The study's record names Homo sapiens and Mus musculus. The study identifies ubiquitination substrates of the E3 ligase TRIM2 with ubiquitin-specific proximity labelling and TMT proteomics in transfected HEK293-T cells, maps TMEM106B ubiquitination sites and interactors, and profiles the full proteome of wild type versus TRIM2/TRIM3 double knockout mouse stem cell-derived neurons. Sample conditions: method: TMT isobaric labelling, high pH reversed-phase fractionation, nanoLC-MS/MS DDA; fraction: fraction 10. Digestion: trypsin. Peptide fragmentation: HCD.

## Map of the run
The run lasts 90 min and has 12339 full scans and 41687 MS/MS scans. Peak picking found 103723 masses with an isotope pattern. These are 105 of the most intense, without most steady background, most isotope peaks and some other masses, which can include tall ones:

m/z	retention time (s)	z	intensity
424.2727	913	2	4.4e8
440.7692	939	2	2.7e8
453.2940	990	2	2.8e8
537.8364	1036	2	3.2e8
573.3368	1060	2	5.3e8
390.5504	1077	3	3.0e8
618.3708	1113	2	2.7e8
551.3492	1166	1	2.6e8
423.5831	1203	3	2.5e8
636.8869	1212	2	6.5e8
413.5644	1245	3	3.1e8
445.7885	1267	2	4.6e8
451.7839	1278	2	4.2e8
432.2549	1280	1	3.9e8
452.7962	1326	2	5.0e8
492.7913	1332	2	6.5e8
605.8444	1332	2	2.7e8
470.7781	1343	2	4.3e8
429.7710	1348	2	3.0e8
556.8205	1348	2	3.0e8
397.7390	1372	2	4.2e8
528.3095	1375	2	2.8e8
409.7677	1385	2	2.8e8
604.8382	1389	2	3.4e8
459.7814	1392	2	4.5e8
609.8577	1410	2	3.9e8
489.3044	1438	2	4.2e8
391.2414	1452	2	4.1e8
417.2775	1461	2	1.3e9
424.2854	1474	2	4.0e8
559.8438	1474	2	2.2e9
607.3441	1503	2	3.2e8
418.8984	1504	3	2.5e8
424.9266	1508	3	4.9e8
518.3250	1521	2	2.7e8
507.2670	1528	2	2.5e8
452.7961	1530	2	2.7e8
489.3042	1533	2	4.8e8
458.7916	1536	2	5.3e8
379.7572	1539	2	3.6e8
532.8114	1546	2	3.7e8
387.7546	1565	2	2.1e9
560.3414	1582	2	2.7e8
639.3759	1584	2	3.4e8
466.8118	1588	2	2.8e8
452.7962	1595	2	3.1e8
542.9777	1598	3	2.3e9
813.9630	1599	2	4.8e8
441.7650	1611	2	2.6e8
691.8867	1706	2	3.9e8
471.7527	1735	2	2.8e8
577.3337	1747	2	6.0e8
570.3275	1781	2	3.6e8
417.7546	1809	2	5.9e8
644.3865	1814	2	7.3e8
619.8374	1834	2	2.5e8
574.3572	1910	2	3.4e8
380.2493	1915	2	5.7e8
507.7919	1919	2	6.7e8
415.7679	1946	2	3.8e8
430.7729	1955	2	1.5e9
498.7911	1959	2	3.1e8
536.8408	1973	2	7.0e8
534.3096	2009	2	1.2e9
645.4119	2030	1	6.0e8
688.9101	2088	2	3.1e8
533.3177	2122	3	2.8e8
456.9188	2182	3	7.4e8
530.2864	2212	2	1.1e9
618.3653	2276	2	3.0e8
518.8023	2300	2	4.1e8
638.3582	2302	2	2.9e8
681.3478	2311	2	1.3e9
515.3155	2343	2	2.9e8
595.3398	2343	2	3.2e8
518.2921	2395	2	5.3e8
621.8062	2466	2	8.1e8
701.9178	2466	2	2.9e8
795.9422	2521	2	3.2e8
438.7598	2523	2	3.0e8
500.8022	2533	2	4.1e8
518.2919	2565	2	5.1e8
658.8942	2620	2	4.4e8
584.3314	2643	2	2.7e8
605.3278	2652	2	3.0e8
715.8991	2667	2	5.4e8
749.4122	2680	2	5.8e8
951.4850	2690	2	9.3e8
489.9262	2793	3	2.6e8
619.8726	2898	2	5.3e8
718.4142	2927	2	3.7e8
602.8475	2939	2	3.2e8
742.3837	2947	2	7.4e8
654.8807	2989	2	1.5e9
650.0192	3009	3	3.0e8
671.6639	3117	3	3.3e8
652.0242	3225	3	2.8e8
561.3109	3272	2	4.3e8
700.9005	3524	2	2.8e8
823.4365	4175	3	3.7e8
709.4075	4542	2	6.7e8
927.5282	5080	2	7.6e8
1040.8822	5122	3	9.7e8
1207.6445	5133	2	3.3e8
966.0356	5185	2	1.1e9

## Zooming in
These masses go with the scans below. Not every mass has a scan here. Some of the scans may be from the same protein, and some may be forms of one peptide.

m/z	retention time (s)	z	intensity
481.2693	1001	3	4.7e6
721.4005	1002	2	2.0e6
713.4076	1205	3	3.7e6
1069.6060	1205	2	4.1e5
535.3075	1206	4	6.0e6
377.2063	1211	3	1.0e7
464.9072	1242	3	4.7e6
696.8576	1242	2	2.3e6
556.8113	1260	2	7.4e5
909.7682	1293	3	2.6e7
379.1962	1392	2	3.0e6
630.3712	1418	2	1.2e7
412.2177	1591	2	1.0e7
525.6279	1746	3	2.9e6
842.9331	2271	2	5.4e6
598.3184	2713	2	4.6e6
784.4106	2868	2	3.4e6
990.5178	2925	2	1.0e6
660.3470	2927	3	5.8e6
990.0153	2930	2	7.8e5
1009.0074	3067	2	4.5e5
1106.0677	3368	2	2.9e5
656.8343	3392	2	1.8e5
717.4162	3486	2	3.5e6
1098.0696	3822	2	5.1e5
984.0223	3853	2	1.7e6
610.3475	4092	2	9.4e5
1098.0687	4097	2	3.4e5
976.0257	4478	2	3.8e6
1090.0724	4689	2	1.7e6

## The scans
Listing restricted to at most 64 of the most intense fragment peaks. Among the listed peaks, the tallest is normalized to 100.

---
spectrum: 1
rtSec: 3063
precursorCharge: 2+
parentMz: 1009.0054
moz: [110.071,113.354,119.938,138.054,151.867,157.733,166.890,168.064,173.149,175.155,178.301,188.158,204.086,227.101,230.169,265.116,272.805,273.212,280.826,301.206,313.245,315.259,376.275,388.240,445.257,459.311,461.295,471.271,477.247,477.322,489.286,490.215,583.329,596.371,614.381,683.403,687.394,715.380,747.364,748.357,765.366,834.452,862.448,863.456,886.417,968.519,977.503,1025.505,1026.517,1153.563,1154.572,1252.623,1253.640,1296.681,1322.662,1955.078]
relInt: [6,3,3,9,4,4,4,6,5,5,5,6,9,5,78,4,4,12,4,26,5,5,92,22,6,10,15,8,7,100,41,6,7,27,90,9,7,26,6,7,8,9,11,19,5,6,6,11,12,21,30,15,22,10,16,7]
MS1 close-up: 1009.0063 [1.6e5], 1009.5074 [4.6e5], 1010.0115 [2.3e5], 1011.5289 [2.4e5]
Likeliest peptide: unknown

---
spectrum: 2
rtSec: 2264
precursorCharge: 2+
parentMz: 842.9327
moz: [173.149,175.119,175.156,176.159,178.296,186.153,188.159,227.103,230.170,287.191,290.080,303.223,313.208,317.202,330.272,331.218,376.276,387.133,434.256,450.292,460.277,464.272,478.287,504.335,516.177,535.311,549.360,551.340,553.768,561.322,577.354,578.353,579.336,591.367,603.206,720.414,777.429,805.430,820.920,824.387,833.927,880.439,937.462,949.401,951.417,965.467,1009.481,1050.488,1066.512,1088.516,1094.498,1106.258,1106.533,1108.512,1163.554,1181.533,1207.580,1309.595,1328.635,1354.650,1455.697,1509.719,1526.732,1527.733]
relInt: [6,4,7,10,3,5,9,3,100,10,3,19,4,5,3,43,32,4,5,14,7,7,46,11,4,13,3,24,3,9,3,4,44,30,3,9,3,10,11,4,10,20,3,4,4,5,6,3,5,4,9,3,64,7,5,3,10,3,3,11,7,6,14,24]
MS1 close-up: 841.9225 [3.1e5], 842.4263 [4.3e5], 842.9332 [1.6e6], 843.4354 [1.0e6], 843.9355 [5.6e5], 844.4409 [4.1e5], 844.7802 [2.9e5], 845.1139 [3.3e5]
Likeliest peptide: (tmt)-TFTPEC(cam)ESQK(tmt) (99%)
Ions assigned:
376.276	y1
504.335	y2
591.367	y3
720.414	y4
880.439	y5
1009.481	y6
1106.533	y7
553.768	y7^2
1207.580	y8
1354.650	y9
331.218	b1
478.287	b2
579.336	b3
805.430	b5
965.467	b6
1094.498	b7
1181.533	b8
1309.595	b9
1088.516	y7-18
460.277	b2-18
561.322	b3-18
303.223	a1
450.292	a2
551.340	a3
777.429	a5
937.462	a6
1066.512	a7
833.927	precursor-18^2
227.103	PE internal
290.080	EC(cam) internal
387.133	PEC(cam) internal
516.177	PEC(cam)E internal
603.206	PEC(cam)ES internal
230.170	tag ion

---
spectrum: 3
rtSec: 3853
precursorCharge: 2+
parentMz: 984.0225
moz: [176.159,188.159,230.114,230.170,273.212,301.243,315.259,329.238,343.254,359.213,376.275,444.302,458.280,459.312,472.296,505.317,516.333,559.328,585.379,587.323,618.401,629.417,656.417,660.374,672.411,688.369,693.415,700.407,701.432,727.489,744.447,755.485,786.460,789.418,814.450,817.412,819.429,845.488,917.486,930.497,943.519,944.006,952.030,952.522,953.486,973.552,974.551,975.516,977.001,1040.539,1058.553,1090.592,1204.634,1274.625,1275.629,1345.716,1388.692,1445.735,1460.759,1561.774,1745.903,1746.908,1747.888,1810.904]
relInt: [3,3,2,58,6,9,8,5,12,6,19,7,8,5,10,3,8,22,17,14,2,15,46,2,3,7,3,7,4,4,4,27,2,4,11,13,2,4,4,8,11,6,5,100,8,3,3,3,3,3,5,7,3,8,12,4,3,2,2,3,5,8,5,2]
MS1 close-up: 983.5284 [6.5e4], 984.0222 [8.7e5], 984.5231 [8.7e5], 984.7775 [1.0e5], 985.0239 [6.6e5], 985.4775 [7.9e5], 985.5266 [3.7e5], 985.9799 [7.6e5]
Likeliest peptide: (tmt)-LTDEELQTDLGM(ox)K(tmt) (99%)
Ions assigned:
376.275	y1
693.415	y4
343.254	b1
444.302	b2
559.328	b3
688.369	b4
817.412	b5
930.497	b6
1058.553	b7
1274.625	b9
459.312	y2-64
516.333	y3-64
629.417	y4-64
744.447	y5-64
845.488	y6-64
973.552	y7-64
1040.539	b7-18
315.259	a1
660.374	a4
789.418	a5
975.516	precursor-17^2
230.170	tag ion
974.551	y7-64 13C
1275.629	b9 13C

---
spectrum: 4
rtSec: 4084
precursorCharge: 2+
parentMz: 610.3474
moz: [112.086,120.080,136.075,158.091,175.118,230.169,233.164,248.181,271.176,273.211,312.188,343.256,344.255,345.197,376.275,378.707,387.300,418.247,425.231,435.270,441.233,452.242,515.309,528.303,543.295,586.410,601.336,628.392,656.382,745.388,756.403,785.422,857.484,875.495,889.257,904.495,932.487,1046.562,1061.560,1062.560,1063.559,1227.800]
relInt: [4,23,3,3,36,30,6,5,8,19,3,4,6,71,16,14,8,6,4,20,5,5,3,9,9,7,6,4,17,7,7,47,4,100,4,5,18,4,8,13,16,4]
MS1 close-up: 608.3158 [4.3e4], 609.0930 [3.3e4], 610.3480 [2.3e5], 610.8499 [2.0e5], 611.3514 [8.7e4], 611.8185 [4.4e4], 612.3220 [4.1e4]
Likeliest peptide: (tmt)-DPTLEFLR (80%)
Ions assigned:
175.118	y1
435.270	y3
875.495	y7
345.197	b1
543.295	b3
656.382	b4
785.422	b5
932.487	b6
158.091	y1-17
271.176	y2-17
418.247	y3-17
857.484	y7-18
904.495	a6
601.336	precursor-18^2
441.233	PTLE internal
112.086	immonium R-17
120.080	immonium F
230.169	tag ion

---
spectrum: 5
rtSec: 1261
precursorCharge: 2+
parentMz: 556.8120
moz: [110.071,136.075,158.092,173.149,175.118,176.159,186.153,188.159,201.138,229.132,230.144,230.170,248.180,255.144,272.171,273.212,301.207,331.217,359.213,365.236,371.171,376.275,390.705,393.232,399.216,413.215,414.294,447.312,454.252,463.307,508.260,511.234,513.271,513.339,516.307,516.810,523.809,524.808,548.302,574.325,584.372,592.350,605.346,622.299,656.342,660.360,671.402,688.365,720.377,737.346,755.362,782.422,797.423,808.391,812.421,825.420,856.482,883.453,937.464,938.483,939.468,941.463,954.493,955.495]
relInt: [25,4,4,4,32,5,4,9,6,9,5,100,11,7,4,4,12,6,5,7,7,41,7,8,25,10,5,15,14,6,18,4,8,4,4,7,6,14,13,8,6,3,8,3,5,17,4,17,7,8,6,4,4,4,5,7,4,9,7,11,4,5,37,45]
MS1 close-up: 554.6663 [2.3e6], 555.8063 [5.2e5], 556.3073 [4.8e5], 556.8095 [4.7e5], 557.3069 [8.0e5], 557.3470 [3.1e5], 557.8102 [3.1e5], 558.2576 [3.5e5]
Likeliest peptide: (tmt)-AIC(cam)NHLR (98%)
Ions assigned:
175.118	y1
812.421	y6
301.207	b1
414.294	b2
574.325	b3
688.365	b4
825.420	b5
413.215	b5^2
158.092	y1-17
808.391	b5-17
273.212	a1
797.423	a5
548.302	precursor-17^2
110.071	immonium H
230.170	tag ion

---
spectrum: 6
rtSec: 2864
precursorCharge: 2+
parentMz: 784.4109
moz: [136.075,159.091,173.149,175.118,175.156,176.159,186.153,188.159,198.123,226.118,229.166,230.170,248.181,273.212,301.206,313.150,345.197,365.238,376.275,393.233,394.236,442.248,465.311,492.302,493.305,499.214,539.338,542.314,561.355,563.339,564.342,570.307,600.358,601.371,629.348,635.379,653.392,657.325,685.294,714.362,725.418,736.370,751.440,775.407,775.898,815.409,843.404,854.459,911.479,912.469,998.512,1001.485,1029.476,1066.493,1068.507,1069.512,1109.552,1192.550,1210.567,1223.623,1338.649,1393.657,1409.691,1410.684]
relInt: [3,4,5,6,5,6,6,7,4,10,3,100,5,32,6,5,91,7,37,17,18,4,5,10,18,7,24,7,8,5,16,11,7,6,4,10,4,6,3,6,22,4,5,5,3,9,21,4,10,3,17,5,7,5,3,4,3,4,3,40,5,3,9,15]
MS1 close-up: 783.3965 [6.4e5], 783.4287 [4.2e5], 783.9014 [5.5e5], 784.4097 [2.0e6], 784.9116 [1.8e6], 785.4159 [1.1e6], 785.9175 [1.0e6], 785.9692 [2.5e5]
Likeliest peptide: (tmt)-DPQSGEWYK(tmt) (99%)
Ions assigned:
376.275	y1
539.338	y2
725.418	y3
854.459	y4
911.479	y5
998.512	y6
1223.623	y8
345.197	b1
442.248	b2
570.307	b3
714.362	b5
843.404	b6
1029.476	b7
1192.550	b8
1109.552	y7-17
542.314	a3
815.409	a6
1001.485	a7
775.407	precursor-18^2
775.898	precursor-17^2
198.123	PQ-28 internal
226.118	PQ internal
313.150	PQS internal
499.214	PQSGE internal
685.294	PQSGEW internal
136.075	immonium Y
159.091	immonium W
230.170	tag ion

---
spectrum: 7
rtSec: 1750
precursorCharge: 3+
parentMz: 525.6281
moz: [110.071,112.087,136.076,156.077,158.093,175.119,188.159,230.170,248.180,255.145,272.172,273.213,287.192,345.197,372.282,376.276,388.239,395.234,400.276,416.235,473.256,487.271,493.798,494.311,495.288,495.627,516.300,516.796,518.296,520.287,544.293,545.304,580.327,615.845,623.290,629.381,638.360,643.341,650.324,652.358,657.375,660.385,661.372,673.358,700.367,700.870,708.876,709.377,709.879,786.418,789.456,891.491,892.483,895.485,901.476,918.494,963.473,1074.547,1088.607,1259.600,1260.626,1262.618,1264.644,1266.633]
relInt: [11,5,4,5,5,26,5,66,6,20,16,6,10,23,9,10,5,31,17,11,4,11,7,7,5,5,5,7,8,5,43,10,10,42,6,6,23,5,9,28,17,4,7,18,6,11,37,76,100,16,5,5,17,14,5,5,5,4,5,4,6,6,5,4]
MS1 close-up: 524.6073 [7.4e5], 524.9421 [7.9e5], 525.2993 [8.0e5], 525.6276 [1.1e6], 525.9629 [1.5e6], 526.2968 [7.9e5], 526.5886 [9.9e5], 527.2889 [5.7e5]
Likeliest peptide: (tmt)-DAAGLEC(cam)K(tmt)PR (99%)
Ions assigned:
175.119	y1
272.172	y2
789.456	y4
395.234	y4^2
918.494	y5
516.300	y6^2
1088.607	y7
580.327	y8^2
615.845	y9^2
345.197	b1
416.235	b2
487.271	b3
544.293	b4
657.375	b5
786.418	b6
652.358	b8^2
158.093	y1-17
255.145	y2-17
901.476	y5-17
388.239	a2
629.381	a5
112.087	immonium R-17
230.170	tag ion

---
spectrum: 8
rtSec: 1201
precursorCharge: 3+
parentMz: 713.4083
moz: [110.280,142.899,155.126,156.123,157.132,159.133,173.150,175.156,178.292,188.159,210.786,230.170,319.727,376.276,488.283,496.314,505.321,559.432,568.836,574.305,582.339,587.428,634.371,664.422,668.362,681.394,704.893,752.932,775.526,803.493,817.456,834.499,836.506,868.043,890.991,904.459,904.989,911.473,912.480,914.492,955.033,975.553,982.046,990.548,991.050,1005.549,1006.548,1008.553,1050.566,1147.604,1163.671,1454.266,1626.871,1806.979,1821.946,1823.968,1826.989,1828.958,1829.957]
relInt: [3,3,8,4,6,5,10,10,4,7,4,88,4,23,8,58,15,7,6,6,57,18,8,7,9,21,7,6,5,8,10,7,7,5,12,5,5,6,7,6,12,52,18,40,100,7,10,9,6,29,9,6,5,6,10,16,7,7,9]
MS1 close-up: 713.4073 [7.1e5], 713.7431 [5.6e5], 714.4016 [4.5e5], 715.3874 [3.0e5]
Likeliest peptide: (tmt)-K(tmt)SEGDGDK(tmt)EEK(tmt) (99%)
Ions assigned:
376.276	y1
505.321	y2
496.314	y4^2
1163.671	y6
582.339	y6^2
668.362	y8^2
587.428	b1
975.553	b5
488.283	b5^2
1147.604	b7
574.305	b7^2
752.932	b8^2
817.456	b9^2
559.432	a1
230.170	tag ion

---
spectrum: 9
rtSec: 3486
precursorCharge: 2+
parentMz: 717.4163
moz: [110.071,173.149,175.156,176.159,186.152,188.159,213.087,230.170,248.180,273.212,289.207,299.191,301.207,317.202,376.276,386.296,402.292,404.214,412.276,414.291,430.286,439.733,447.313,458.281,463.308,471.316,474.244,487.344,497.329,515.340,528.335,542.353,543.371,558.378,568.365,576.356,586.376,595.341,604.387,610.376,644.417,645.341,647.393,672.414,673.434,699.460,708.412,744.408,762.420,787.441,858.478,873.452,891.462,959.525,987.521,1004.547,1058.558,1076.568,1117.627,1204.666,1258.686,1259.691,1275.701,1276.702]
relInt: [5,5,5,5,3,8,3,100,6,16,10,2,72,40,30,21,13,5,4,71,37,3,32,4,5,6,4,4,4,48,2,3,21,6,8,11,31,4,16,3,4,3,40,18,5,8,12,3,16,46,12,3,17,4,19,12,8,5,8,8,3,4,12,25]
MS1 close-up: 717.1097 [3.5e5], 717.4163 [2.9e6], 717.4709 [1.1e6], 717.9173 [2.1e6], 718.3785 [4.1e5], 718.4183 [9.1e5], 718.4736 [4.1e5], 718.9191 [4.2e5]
Likeliest peptide: (tmt)-SLLEDAEAK(tmt) (99%)
Ions assigned:
376.276	y1
447.313	y2
576.356	y3
647.393	y4
762.420	y5
891.462	y6
1004.547	y7
1117.627	y8
317.202	b1
430.286	b2
543.371	b3
672.414	b4
787.441	b5
858.478	b6
987.521	b7
1058.558	b8
744.408	y5-18
873.452	y6-18
412.276	b2-18
289.207	a1
402.292	a2
644.417	a4
959.525	a7
708.412	precursor-18^2
230.170	tag ion

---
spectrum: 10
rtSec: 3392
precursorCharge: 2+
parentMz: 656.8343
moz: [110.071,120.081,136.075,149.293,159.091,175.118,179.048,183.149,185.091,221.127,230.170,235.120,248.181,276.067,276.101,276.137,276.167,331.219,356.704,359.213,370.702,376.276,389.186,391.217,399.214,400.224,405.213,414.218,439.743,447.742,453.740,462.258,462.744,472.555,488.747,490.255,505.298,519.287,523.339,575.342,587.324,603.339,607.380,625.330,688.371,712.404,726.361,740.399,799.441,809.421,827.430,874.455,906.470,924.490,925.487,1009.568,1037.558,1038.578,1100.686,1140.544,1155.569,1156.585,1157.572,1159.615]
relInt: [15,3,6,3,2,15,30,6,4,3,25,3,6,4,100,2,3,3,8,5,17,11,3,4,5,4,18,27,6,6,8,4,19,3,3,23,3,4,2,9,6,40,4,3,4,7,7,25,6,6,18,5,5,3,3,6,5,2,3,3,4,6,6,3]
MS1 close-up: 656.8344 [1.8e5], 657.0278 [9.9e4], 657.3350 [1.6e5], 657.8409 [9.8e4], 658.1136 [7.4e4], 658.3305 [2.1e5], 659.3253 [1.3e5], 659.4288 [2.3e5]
Likeliest peptide: (tmt)-EMLHSPLPC(cam) (99%)
Ions assigned:
179.048	y1
276.101	y2
389.186	y3
359.213	b1
490.255	b2
603.339	b3
740.399	b4
370.702	b4^2
827.430	b5
414.218	b5^2
924.490	b6
462.744	b6^2
1037.558	b7
519.287	b7^2
809.421	b5-18
405.213	b5-18^2
906.470	b6-18
453.740	b6-18^2
331.219	a1
462.258	a2
575.342	a3
712.404	a4
1009.568	a7
185.091	SP internal
110.071	immonium H
230.170	tag ion
925.487	b6 13C

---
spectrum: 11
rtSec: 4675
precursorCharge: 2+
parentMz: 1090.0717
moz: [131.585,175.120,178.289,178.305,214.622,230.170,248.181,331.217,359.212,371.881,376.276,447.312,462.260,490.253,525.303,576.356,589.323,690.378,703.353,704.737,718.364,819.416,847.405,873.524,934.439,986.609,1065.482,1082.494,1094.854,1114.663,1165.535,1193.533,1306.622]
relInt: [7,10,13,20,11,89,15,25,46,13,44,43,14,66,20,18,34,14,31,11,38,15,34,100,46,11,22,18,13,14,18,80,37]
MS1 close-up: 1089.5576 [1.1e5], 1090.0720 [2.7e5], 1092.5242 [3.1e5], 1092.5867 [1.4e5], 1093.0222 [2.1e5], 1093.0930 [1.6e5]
Likeliest peptide: (tmt)-EMVEESMQLPSIEAK(tmt) (99%)
Ions assigned:
376.276	y1
447.312	y2
576.356	y3
873.524	y6
986.609	y7
1114.663	y8
359.212	b1
490.253	b2
589.323	b3
718.364	b4
847.405	b5
934.439	b6
1065.482	b7
1193.533	b8
1306.622	b9
331.217	a1
462.260	a2
819.416	a5
1165.535	a8
230.170	tag ion

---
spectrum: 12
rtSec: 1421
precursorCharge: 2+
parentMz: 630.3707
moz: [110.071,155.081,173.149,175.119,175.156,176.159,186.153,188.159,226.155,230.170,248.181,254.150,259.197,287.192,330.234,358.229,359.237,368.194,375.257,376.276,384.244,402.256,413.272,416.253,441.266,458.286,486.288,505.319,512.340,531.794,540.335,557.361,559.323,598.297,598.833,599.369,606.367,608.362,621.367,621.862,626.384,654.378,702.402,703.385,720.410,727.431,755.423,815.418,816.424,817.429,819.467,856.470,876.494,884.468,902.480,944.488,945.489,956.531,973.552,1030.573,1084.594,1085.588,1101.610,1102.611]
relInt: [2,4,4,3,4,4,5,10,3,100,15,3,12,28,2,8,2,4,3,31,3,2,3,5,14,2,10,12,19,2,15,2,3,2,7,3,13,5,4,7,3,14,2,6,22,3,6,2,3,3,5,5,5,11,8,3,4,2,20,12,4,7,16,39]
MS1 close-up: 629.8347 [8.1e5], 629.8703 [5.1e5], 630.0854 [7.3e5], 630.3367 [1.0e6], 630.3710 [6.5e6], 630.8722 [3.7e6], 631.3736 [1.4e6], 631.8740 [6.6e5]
Likeliest peptide: (tmt)-GPGVNTEK(tmt) (99%)
Ions assigned:
376.276	y1
505.319	y2
606.367	y3
720.410	y4
876.494	y6
973.552	y7
287.192	b1
384.244	b2
441.266	b3
540.335	b4
654.378	b5
755.423	b6
884.468	b7
702.402	y4-18
703.385	y4-17
956.531	y7-17
259.197	a1
413.272	a3
512.340	a4
626.384	a5
727.431	a6
856.470	a7
621.367	precursor-18^2
621.862	precursor-17^2
155.081	PG internal
254.150	PGV internal
368.194	PGVN internal
230.170	tag ion

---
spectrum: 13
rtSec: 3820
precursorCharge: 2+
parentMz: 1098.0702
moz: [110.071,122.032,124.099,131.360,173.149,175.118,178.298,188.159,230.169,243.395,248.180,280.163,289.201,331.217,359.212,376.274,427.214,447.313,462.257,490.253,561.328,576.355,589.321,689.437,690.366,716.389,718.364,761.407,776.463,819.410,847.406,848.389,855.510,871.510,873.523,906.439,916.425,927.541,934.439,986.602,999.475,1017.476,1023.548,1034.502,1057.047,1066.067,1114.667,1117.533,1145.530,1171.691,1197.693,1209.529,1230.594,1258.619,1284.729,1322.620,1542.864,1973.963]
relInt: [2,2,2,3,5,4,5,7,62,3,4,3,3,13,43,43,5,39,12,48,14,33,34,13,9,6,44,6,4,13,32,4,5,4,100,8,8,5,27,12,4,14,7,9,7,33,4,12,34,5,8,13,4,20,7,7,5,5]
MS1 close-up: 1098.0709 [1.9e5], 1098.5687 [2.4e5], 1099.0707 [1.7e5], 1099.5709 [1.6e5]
Against scan 11, the neutral mass is about 16.00 Da heavier. Recurring here: that scan's b5, b6, y1, y2, y3, y6, y7 and y8. Moved by the same mass: that scan's b8 to 1209.529, b9 to 1322.620.
Likeliest peptide: (tmt)-EMVEESM(ox)QLPSIEAK(tmt) (99%)
Ions assigned:
376.274	y1
447.313	y2
576.355	y3
689.437	y4
873.523	y6
986.602	y7
1114.667	y8
359.212	b1
490.253	b2
589.321	b3
718.364	b4
847.406	b5
934.439	b6
1209.529	b8
1322.620	b9
855.510	y6-18
1284.729	y10-64
916.425	b6-18
1017.476	b7-64
1145.530	b8-64
1258.619	b9-64
331.217	a1
462.257	a2
561.328	a3
690.366	a4
819.410	a5
906.439	a6
1066.067	precursor-64^2
230.169	tag ion

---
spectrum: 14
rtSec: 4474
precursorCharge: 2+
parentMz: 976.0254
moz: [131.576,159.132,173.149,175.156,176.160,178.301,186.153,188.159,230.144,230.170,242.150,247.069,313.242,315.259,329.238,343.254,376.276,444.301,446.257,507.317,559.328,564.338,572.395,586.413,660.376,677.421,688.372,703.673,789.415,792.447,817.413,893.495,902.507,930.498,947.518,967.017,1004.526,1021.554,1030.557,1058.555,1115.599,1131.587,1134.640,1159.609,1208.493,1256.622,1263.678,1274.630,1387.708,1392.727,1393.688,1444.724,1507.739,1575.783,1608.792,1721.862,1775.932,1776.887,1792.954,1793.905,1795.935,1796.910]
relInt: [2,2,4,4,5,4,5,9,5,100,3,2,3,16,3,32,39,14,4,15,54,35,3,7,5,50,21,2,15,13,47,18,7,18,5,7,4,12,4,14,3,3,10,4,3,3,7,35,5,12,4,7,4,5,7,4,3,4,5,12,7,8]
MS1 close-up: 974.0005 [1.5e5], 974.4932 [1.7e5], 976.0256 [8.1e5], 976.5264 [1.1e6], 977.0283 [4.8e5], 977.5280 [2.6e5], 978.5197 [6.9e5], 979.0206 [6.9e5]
Compared with scan 3, this peptide measures about 15.99 Da lighter. Shared peaks include scan 3's b2, b3, b4, b5, b6, b7, b9 and y1. Shifted by that mass: that scan's y4 to 677.421.
Likeliest peptide: (tmt)-LTDEELQTDLGMK(tmt) (99%)
Ions assigned:
376.276	y1
507.317	y2
564.338	y3
677.421	y4
792.447	y5
893.495	y6
1021.554	y7
1134.640	y8
1263.678	y9
1392.727	y10
1507.739	y11
1608.792	y12
343.254	b1
444.301	b2
559.328	b3
688.372	b4
817.413	b5
930.498	b6
1058.555	b7
1159.609	b8
1274.630	b9
1387.708	b10
1444.724	b11
1575.783	b12
1004.526	y7-17
1256.622	b9-18
315.259	a1
660.376	a4
789.415	a5
902.507	a6
1030.557	a7
967.017	precursor-18^2
242.150	LQ internal
230.170	tag ion

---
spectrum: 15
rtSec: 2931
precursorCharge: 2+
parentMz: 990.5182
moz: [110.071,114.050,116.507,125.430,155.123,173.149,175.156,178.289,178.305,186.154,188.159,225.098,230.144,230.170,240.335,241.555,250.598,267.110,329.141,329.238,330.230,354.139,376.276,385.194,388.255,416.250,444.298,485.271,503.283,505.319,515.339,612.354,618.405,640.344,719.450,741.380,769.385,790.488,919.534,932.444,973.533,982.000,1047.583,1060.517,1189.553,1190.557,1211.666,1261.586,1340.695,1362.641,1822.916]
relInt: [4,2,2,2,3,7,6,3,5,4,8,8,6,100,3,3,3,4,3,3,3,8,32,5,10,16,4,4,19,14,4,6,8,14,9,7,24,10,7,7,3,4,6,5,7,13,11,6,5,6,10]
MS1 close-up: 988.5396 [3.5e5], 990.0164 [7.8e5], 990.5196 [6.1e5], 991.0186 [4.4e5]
Likeliest peptide: (tmt)-WSHEYQEATIEK(tmt) at M+1 (99%)
Ions assigned:
376.276	y1
505.319	y2
618.405	y3
719.450	y4
790.488	y5
919.534	y6
1047.583	y7
416.250	b1
503.283	b2
640.344	b3
769.385	b4
932.444	b5
1060.517	b6
1189.553	b7
485.271	b2-18
388.255	a1
612.354	a3
225.098	SH internal
267.110	HE internal
354.139	SHE internal
110.071	immonium H
230.170	tag ion
1190.557	b7 13C

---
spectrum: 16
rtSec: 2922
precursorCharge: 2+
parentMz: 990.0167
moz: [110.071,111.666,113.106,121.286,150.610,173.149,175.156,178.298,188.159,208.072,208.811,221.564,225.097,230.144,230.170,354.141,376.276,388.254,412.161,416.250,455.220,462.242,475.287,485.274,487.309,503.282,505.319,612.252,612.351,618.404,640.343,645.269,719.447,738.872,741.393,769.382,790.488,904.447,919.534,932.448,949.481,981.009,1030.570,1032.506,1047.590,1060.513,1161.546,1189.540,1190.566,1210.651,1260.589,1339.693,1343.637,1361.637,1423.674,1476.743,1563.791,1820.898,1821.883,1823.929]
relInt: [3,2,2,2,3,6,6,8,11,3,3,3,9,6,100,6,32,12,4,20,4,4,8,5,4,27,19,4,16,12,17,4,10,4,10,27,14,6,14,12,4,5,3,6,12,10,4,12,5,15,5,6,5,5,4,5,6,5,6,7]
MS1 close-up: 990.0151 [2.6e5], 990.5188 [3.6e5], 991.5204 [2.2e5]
Likeliest peptide: (tmt)-WSHEYQEATIEK(tmt) (99%)
Ions assigned:
376.276	y1
505.319	y2
618.404	y3
719.447	y4
790.488	y5
919.534	y6
1047.590	y7
1210.651	y8
1339.693	y9
1476.743	y10
738.872	y10^2
1563.791	y11
416.250	b1
503.282	b2
640.343	b3
769.382	b4
932.448	b5
1060.513	b6
1189.540	b7
1260.589	b8
1361.637	b9
487.309	y2-18
1030.570	y7-17
485.274	b2-18
1343.637	b9-18
388.254	a1
475.287	a2
612.351	a3
741.393	a4
904.447	a5
1032.506	a6
981.009	precursor-18^2
225.097	SH internal
354.141	SHE internal
110.071	immonium H
230.170	tag ion

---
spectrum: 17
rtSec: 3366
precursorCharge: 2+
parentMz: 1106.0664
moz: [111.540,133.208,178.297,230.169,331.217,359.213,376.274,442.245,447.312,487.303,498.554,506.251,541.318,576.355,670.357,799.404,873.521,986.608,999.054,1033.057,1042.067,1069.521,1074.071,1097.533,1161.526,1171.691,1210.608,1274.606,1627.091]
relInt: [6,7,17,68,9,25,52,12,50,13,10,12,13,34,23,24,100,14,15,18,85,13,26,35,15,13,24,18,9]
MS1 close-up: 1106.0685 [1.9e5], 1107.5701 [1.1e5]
Relative to scan 13, this peptide measures about 15.99 Da heavier. Recurring here: that scan's b1, y1, y2, y3, y6 and y7. Shifted by that mass: that scan's b2 to 506.251.
Likeliest peptide: (tmt)-EM(ox)VEESM(ox)QLPSIEAK(tmt) (99%)
Ions assigned:
376.274	y1
447.312	y2
576.355	y3
873.521	y6
986.608	y7
359.213	b1
506.251	b2
541.318	b3-64
670.357	b4-64
799.404	b5-64
1161.526	b8-64
1274.606	b9-64
331.217	a1
1074.071	precursor-64^2
230.169	tag ion

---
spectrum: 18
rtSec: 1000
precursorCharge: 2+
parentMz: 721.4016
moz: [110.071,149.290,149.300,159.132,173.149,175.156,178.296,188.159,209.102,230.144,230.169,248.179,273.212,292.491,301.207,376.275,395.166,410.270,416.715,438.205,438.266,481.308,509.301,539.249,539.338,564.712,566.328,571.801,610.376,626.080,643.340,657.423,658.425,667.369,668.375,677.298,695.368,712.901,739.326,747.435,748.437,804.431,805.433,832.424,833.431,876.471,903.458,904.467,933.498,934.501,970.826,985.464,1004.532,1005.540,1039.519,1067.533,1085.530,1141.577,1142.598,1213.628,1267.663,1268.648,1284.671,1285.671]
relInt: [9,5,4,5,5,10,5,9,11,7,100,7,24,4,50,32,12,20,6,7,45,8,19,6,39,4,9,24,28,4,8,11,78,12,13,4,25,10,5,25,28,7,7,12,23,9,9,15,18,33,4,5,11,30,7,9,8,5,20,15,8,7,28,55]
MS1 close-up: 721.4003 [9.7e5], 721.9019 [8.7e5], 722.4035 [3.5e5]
Likeliest peptide: (tmt)-AHAGEHAYK(tmt) (99%)
Ions assigned:
376.275	y1
539.338	y2
610.376	y3
747.435	y4
876.471	y5
933.498	y6
1004.532	y7
1141.577	y8
301.207	b1
438.266	b2
509.301	b3
566.328	b4
695.368	b5
832.424	b6
416.715	b6^2
903.458	b7
273.212	a1
410.270	a2
481.308	a3
667.369	a5
804.431	a6
395.166	HAGE internal
110.071	immonium H
230.169	tag ion
805.433	a6 13C

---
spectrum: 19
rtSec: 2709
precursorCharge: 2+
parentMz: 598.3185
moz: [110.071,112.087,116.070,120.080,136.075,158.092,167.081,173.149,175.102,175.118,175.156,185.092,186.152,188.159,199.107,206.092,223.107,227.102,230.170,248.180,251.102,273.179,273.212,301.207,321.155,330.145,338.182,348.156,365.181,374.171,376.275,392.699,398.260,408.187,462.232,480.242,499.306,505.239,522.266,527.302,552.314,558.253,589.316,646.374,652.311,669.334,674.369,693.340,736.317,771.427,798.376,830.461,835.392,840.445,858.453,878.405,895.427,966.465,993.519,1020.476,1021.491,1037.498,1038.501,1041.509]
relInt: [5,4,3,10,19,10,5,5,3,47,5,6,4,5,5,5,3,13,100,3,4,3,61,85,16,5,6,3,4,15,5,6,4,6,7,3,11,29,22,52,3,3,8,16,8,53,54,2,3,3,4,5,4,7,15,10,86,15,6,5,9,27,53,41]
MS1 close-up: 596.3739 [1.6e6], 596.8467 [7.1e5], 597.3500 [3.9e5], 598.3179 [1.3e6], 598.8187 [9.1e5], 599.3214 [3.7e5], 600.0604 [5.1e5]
Likeliest peptide: (tmt)-APEFPSYR (99%)
Ions assigned:
175.118	y1
338.182	y2
522.266	y4
669.334	y5
798.376	y6
895.427	y7
301.207	b1
398.260	b2
527.302	b3
674.369	b4
771.427	b5
858.453	b6
158.092	y1-17
321.155	y2-17
408.187	y3-17
505.239	y4-17
652.311	y5-17
878.405	y7-17
840.445	b6-18
273.212	a1
499.306	a3
646.374	a4
830.461	a6
589.316	precursor-18^2
167.081	PS-18 internal
185.092	PS internal
199.107	PE-28 internal
223.107	SY-28 internal
227.102	PE internal
251.102	SY internal
330.145	PSY-18 internal
348.156	PSY internal
374.171	PEF internal
558.253	PEFPS internal
112.087	immonium R-17
120.080	immonium F
136.075	immonium Y
230.170	tag ion

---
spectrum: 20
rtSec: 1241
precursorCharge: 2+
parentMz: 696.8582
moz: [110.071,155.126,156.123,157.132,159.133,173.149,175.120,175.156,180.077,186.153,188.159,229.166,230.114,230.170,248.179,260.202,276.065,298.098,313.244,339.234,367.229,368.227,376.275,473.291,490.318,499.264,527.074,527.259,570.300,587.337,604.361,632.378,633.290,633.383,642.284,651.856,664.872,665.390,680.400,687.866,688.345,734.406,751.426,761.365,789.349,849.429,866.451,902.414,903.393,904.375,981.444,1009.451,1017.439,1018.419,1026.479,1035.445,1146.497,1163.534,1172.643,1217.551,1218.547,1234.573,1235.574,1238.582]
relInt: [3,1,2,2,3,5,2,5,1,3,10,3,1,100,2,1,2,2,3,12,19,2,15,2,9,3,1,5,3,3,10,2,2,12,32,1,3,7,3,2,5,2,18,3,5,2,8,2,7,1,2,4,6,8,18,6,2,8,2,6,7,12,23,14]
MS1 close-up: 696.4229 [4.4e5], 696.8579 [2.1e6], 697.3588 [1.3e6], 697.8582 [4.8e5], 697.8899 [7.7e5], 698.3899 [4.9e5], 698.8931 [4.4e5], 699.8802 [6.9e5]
Likeliest peptide: (tmt)-HC(cam)DFNNK(tmt) (99%)
Ions assigned:
376.275	y1
490.318	y2
604.361	y3
751.426	y4
866.451	y5
1026.479	y6
367.229	b1
527.259	b2
642.284	b3
789.349	b4
903.393	b5
1017.439	b6
473.291	y2-17
587.337	y3-17
734.406	y4-17
849.429	y5-17
1009.451	y6-17
339.234	a1
499.264	a2
688.345	precursor-17^2
276.065	C(cam)D internal
110.071	immonium H
230.170	tag ion

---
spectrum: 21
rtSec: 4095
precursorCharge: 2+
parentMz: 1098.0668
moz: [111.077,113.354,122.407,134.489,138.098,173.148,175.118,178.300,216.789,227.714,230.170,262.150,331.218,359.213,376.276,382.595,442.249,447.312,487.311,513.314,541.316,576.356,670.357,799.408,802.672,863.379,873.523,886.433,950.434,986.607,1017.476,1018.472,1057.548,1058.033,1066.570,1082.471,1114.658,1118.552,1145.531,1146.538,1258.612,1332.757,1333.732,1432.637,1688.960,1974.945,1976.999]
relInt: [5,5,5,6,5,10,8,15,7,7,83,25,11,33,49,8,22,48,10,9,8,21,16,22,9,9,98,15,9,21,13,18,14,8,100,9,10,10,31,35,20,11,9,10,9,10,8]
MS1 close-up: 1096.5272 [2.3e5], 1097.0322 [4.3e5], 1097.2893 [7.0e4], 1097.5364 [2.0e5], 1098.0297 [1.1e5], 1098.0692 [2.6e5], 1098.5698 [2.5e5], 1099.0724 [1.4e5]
The same precursor as scan 13, but 5 min later. A modification may sit on another residue here, which would move the fragments between the two sites. The peaks in common include scan 13's b1, y1, y2, y3, y6, y7 and y8.
Likeliest peptide: (tmt)-EM(ox)VEESMQLPSIEAK(tmt) (98%)
Ions assigned:
376.276	y1
447.312	y2
576.356	y3
873.523	y6
986.607	y7
1114.658	y8
359.213	b1
950.434	b6
442.249	b2-64
541.316	b3-64
670.357	b4-64
799.408	b5-64
886.433	b6-64
1017.476	b7-64
1145.531	b8-64
1258.612	b9-64
331.218	a1
230.170	tag ion
1146.538	b8-64 13C

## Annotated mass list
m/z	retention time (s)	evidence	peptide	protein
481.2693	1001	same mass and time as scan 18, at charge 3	(tmt)-AHAGEHAYK(tmt)	Znf462
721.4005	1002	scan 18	(tmt)-AHAGEHAYK(tmt)	Znf462
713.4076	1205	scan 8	(tmt)-K(tmt)SEGDGDK(tmt)EEK(tmt)	Srrt
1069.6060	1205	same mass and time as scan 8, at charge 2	(tmt)-K(tmt)SEGDGDK(tmt)EEK(tmt)	Srrt
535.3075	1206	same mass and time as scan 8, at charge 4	(tmt)-K(tmt)SEGDGDK(tmt)EEK(tmt)	Srrt
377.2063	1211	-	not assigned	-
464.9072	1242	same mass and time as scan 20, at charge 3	(tmt)-HC(cam)DFNNK(tmt)	Znf462
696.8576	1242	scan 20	(tmt)-HC(cam)DFNNK(tmt)	Znf462
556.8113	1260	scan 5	(tmt)-AIC(cam)NHLR	Znf462 (or a close relative)
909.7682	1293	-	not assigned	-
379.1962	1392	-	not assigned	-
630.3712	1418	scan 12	(tmt)-GPGVNTEK(tmt)	Znf462
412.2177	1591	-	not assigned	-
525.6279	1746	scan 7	(tmt)-DAAGLEC(cam)K(tmt)PR	Srrt
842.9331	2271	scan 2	(tmt)-TFTPEC(cam)ESQK(tmt)	Znf462
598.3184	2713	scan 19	(tmt)-APEFPSYR	Usp48
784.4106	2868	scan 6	(tmt)-DPQSGEWYK(tmt)	Usp48
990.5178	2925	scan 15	(tmt)-WSHEYQEATIEK(tmt) at M+1	Sarm1
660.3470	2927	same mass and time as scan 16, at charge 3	(tmt)-WSHEYQEATIEK(tmt)	Sarm1
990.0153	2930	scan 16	(tmt)-WSHEYQEATIEK(tmt)	Sarm1
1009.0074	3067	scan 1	not assigned	-
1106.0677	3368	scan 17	(tmt)-EM(ox)VEESM(ox)QLPSIEAK(tmt)	Znf462
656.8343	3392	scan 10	(tmt)-EMLHSPLPC(cam)	Sarm1
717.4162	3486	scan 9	(tmt)-SLLEDAEAK(tmt)	Znf462
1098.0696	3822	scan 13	(tmt)-EMVEESM(ox)QLPSIEAK(tmt)	Znf462
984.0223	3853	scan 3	(tmt)-LTDEELQTDLGM(ox)K(tmt)	Sarm1
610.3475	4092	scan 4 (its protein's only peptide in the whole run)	(tmt)-DPTLEFLR (uncertain)	Slc25a21, if the peptide is right (rests on one peptide)
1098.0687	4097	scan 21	(tmt)-EM(ox)VEESMQLPSIEAK(tmt)	Znf462
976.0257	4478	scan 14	(tmt)-LTDEELQTDLGMK(tmt)	Sarm1
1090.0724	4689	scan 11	(tmt)-EMVEESMQLPSIEAK(tmt)	Znf462

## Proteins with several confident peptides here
- Scans 2, 5, 9, 11, 12, 13, 17, 18, 20 and 21: 7 peptides of Zinc finger protein 462 (Znf462, B1AWL2). These scans cover residues 839-845, 1004-1013, 1971-1977, 2065-2073, 2394-2401, 2444-2458 and 2485-2493 of its 2495 residues. 1 of the peptides could also come from a close relative.
- Scans 3, 10, 14, 15 and 16: 3 peptides of NAD(+) hydrolase SARM1 (Sarm1, Q6PDS3). These scans cover residues 446-458, 544-552 and 683-694 of its 724 residues.
- Scans 6 and 19: 2 peptides of Ubiquitin carboxyl-terminal hydrolase 48 (Usp48, Q3V0C5). These scans cover residues 360-368 and 681-688 of its 1052 residues.
- Scans 7 and 8: 2 peptides of Serrate RNA effector molecule homolog (Srrt, Q99MR6). These scans cover residues 327-337 and 405-414 of its 875 residues.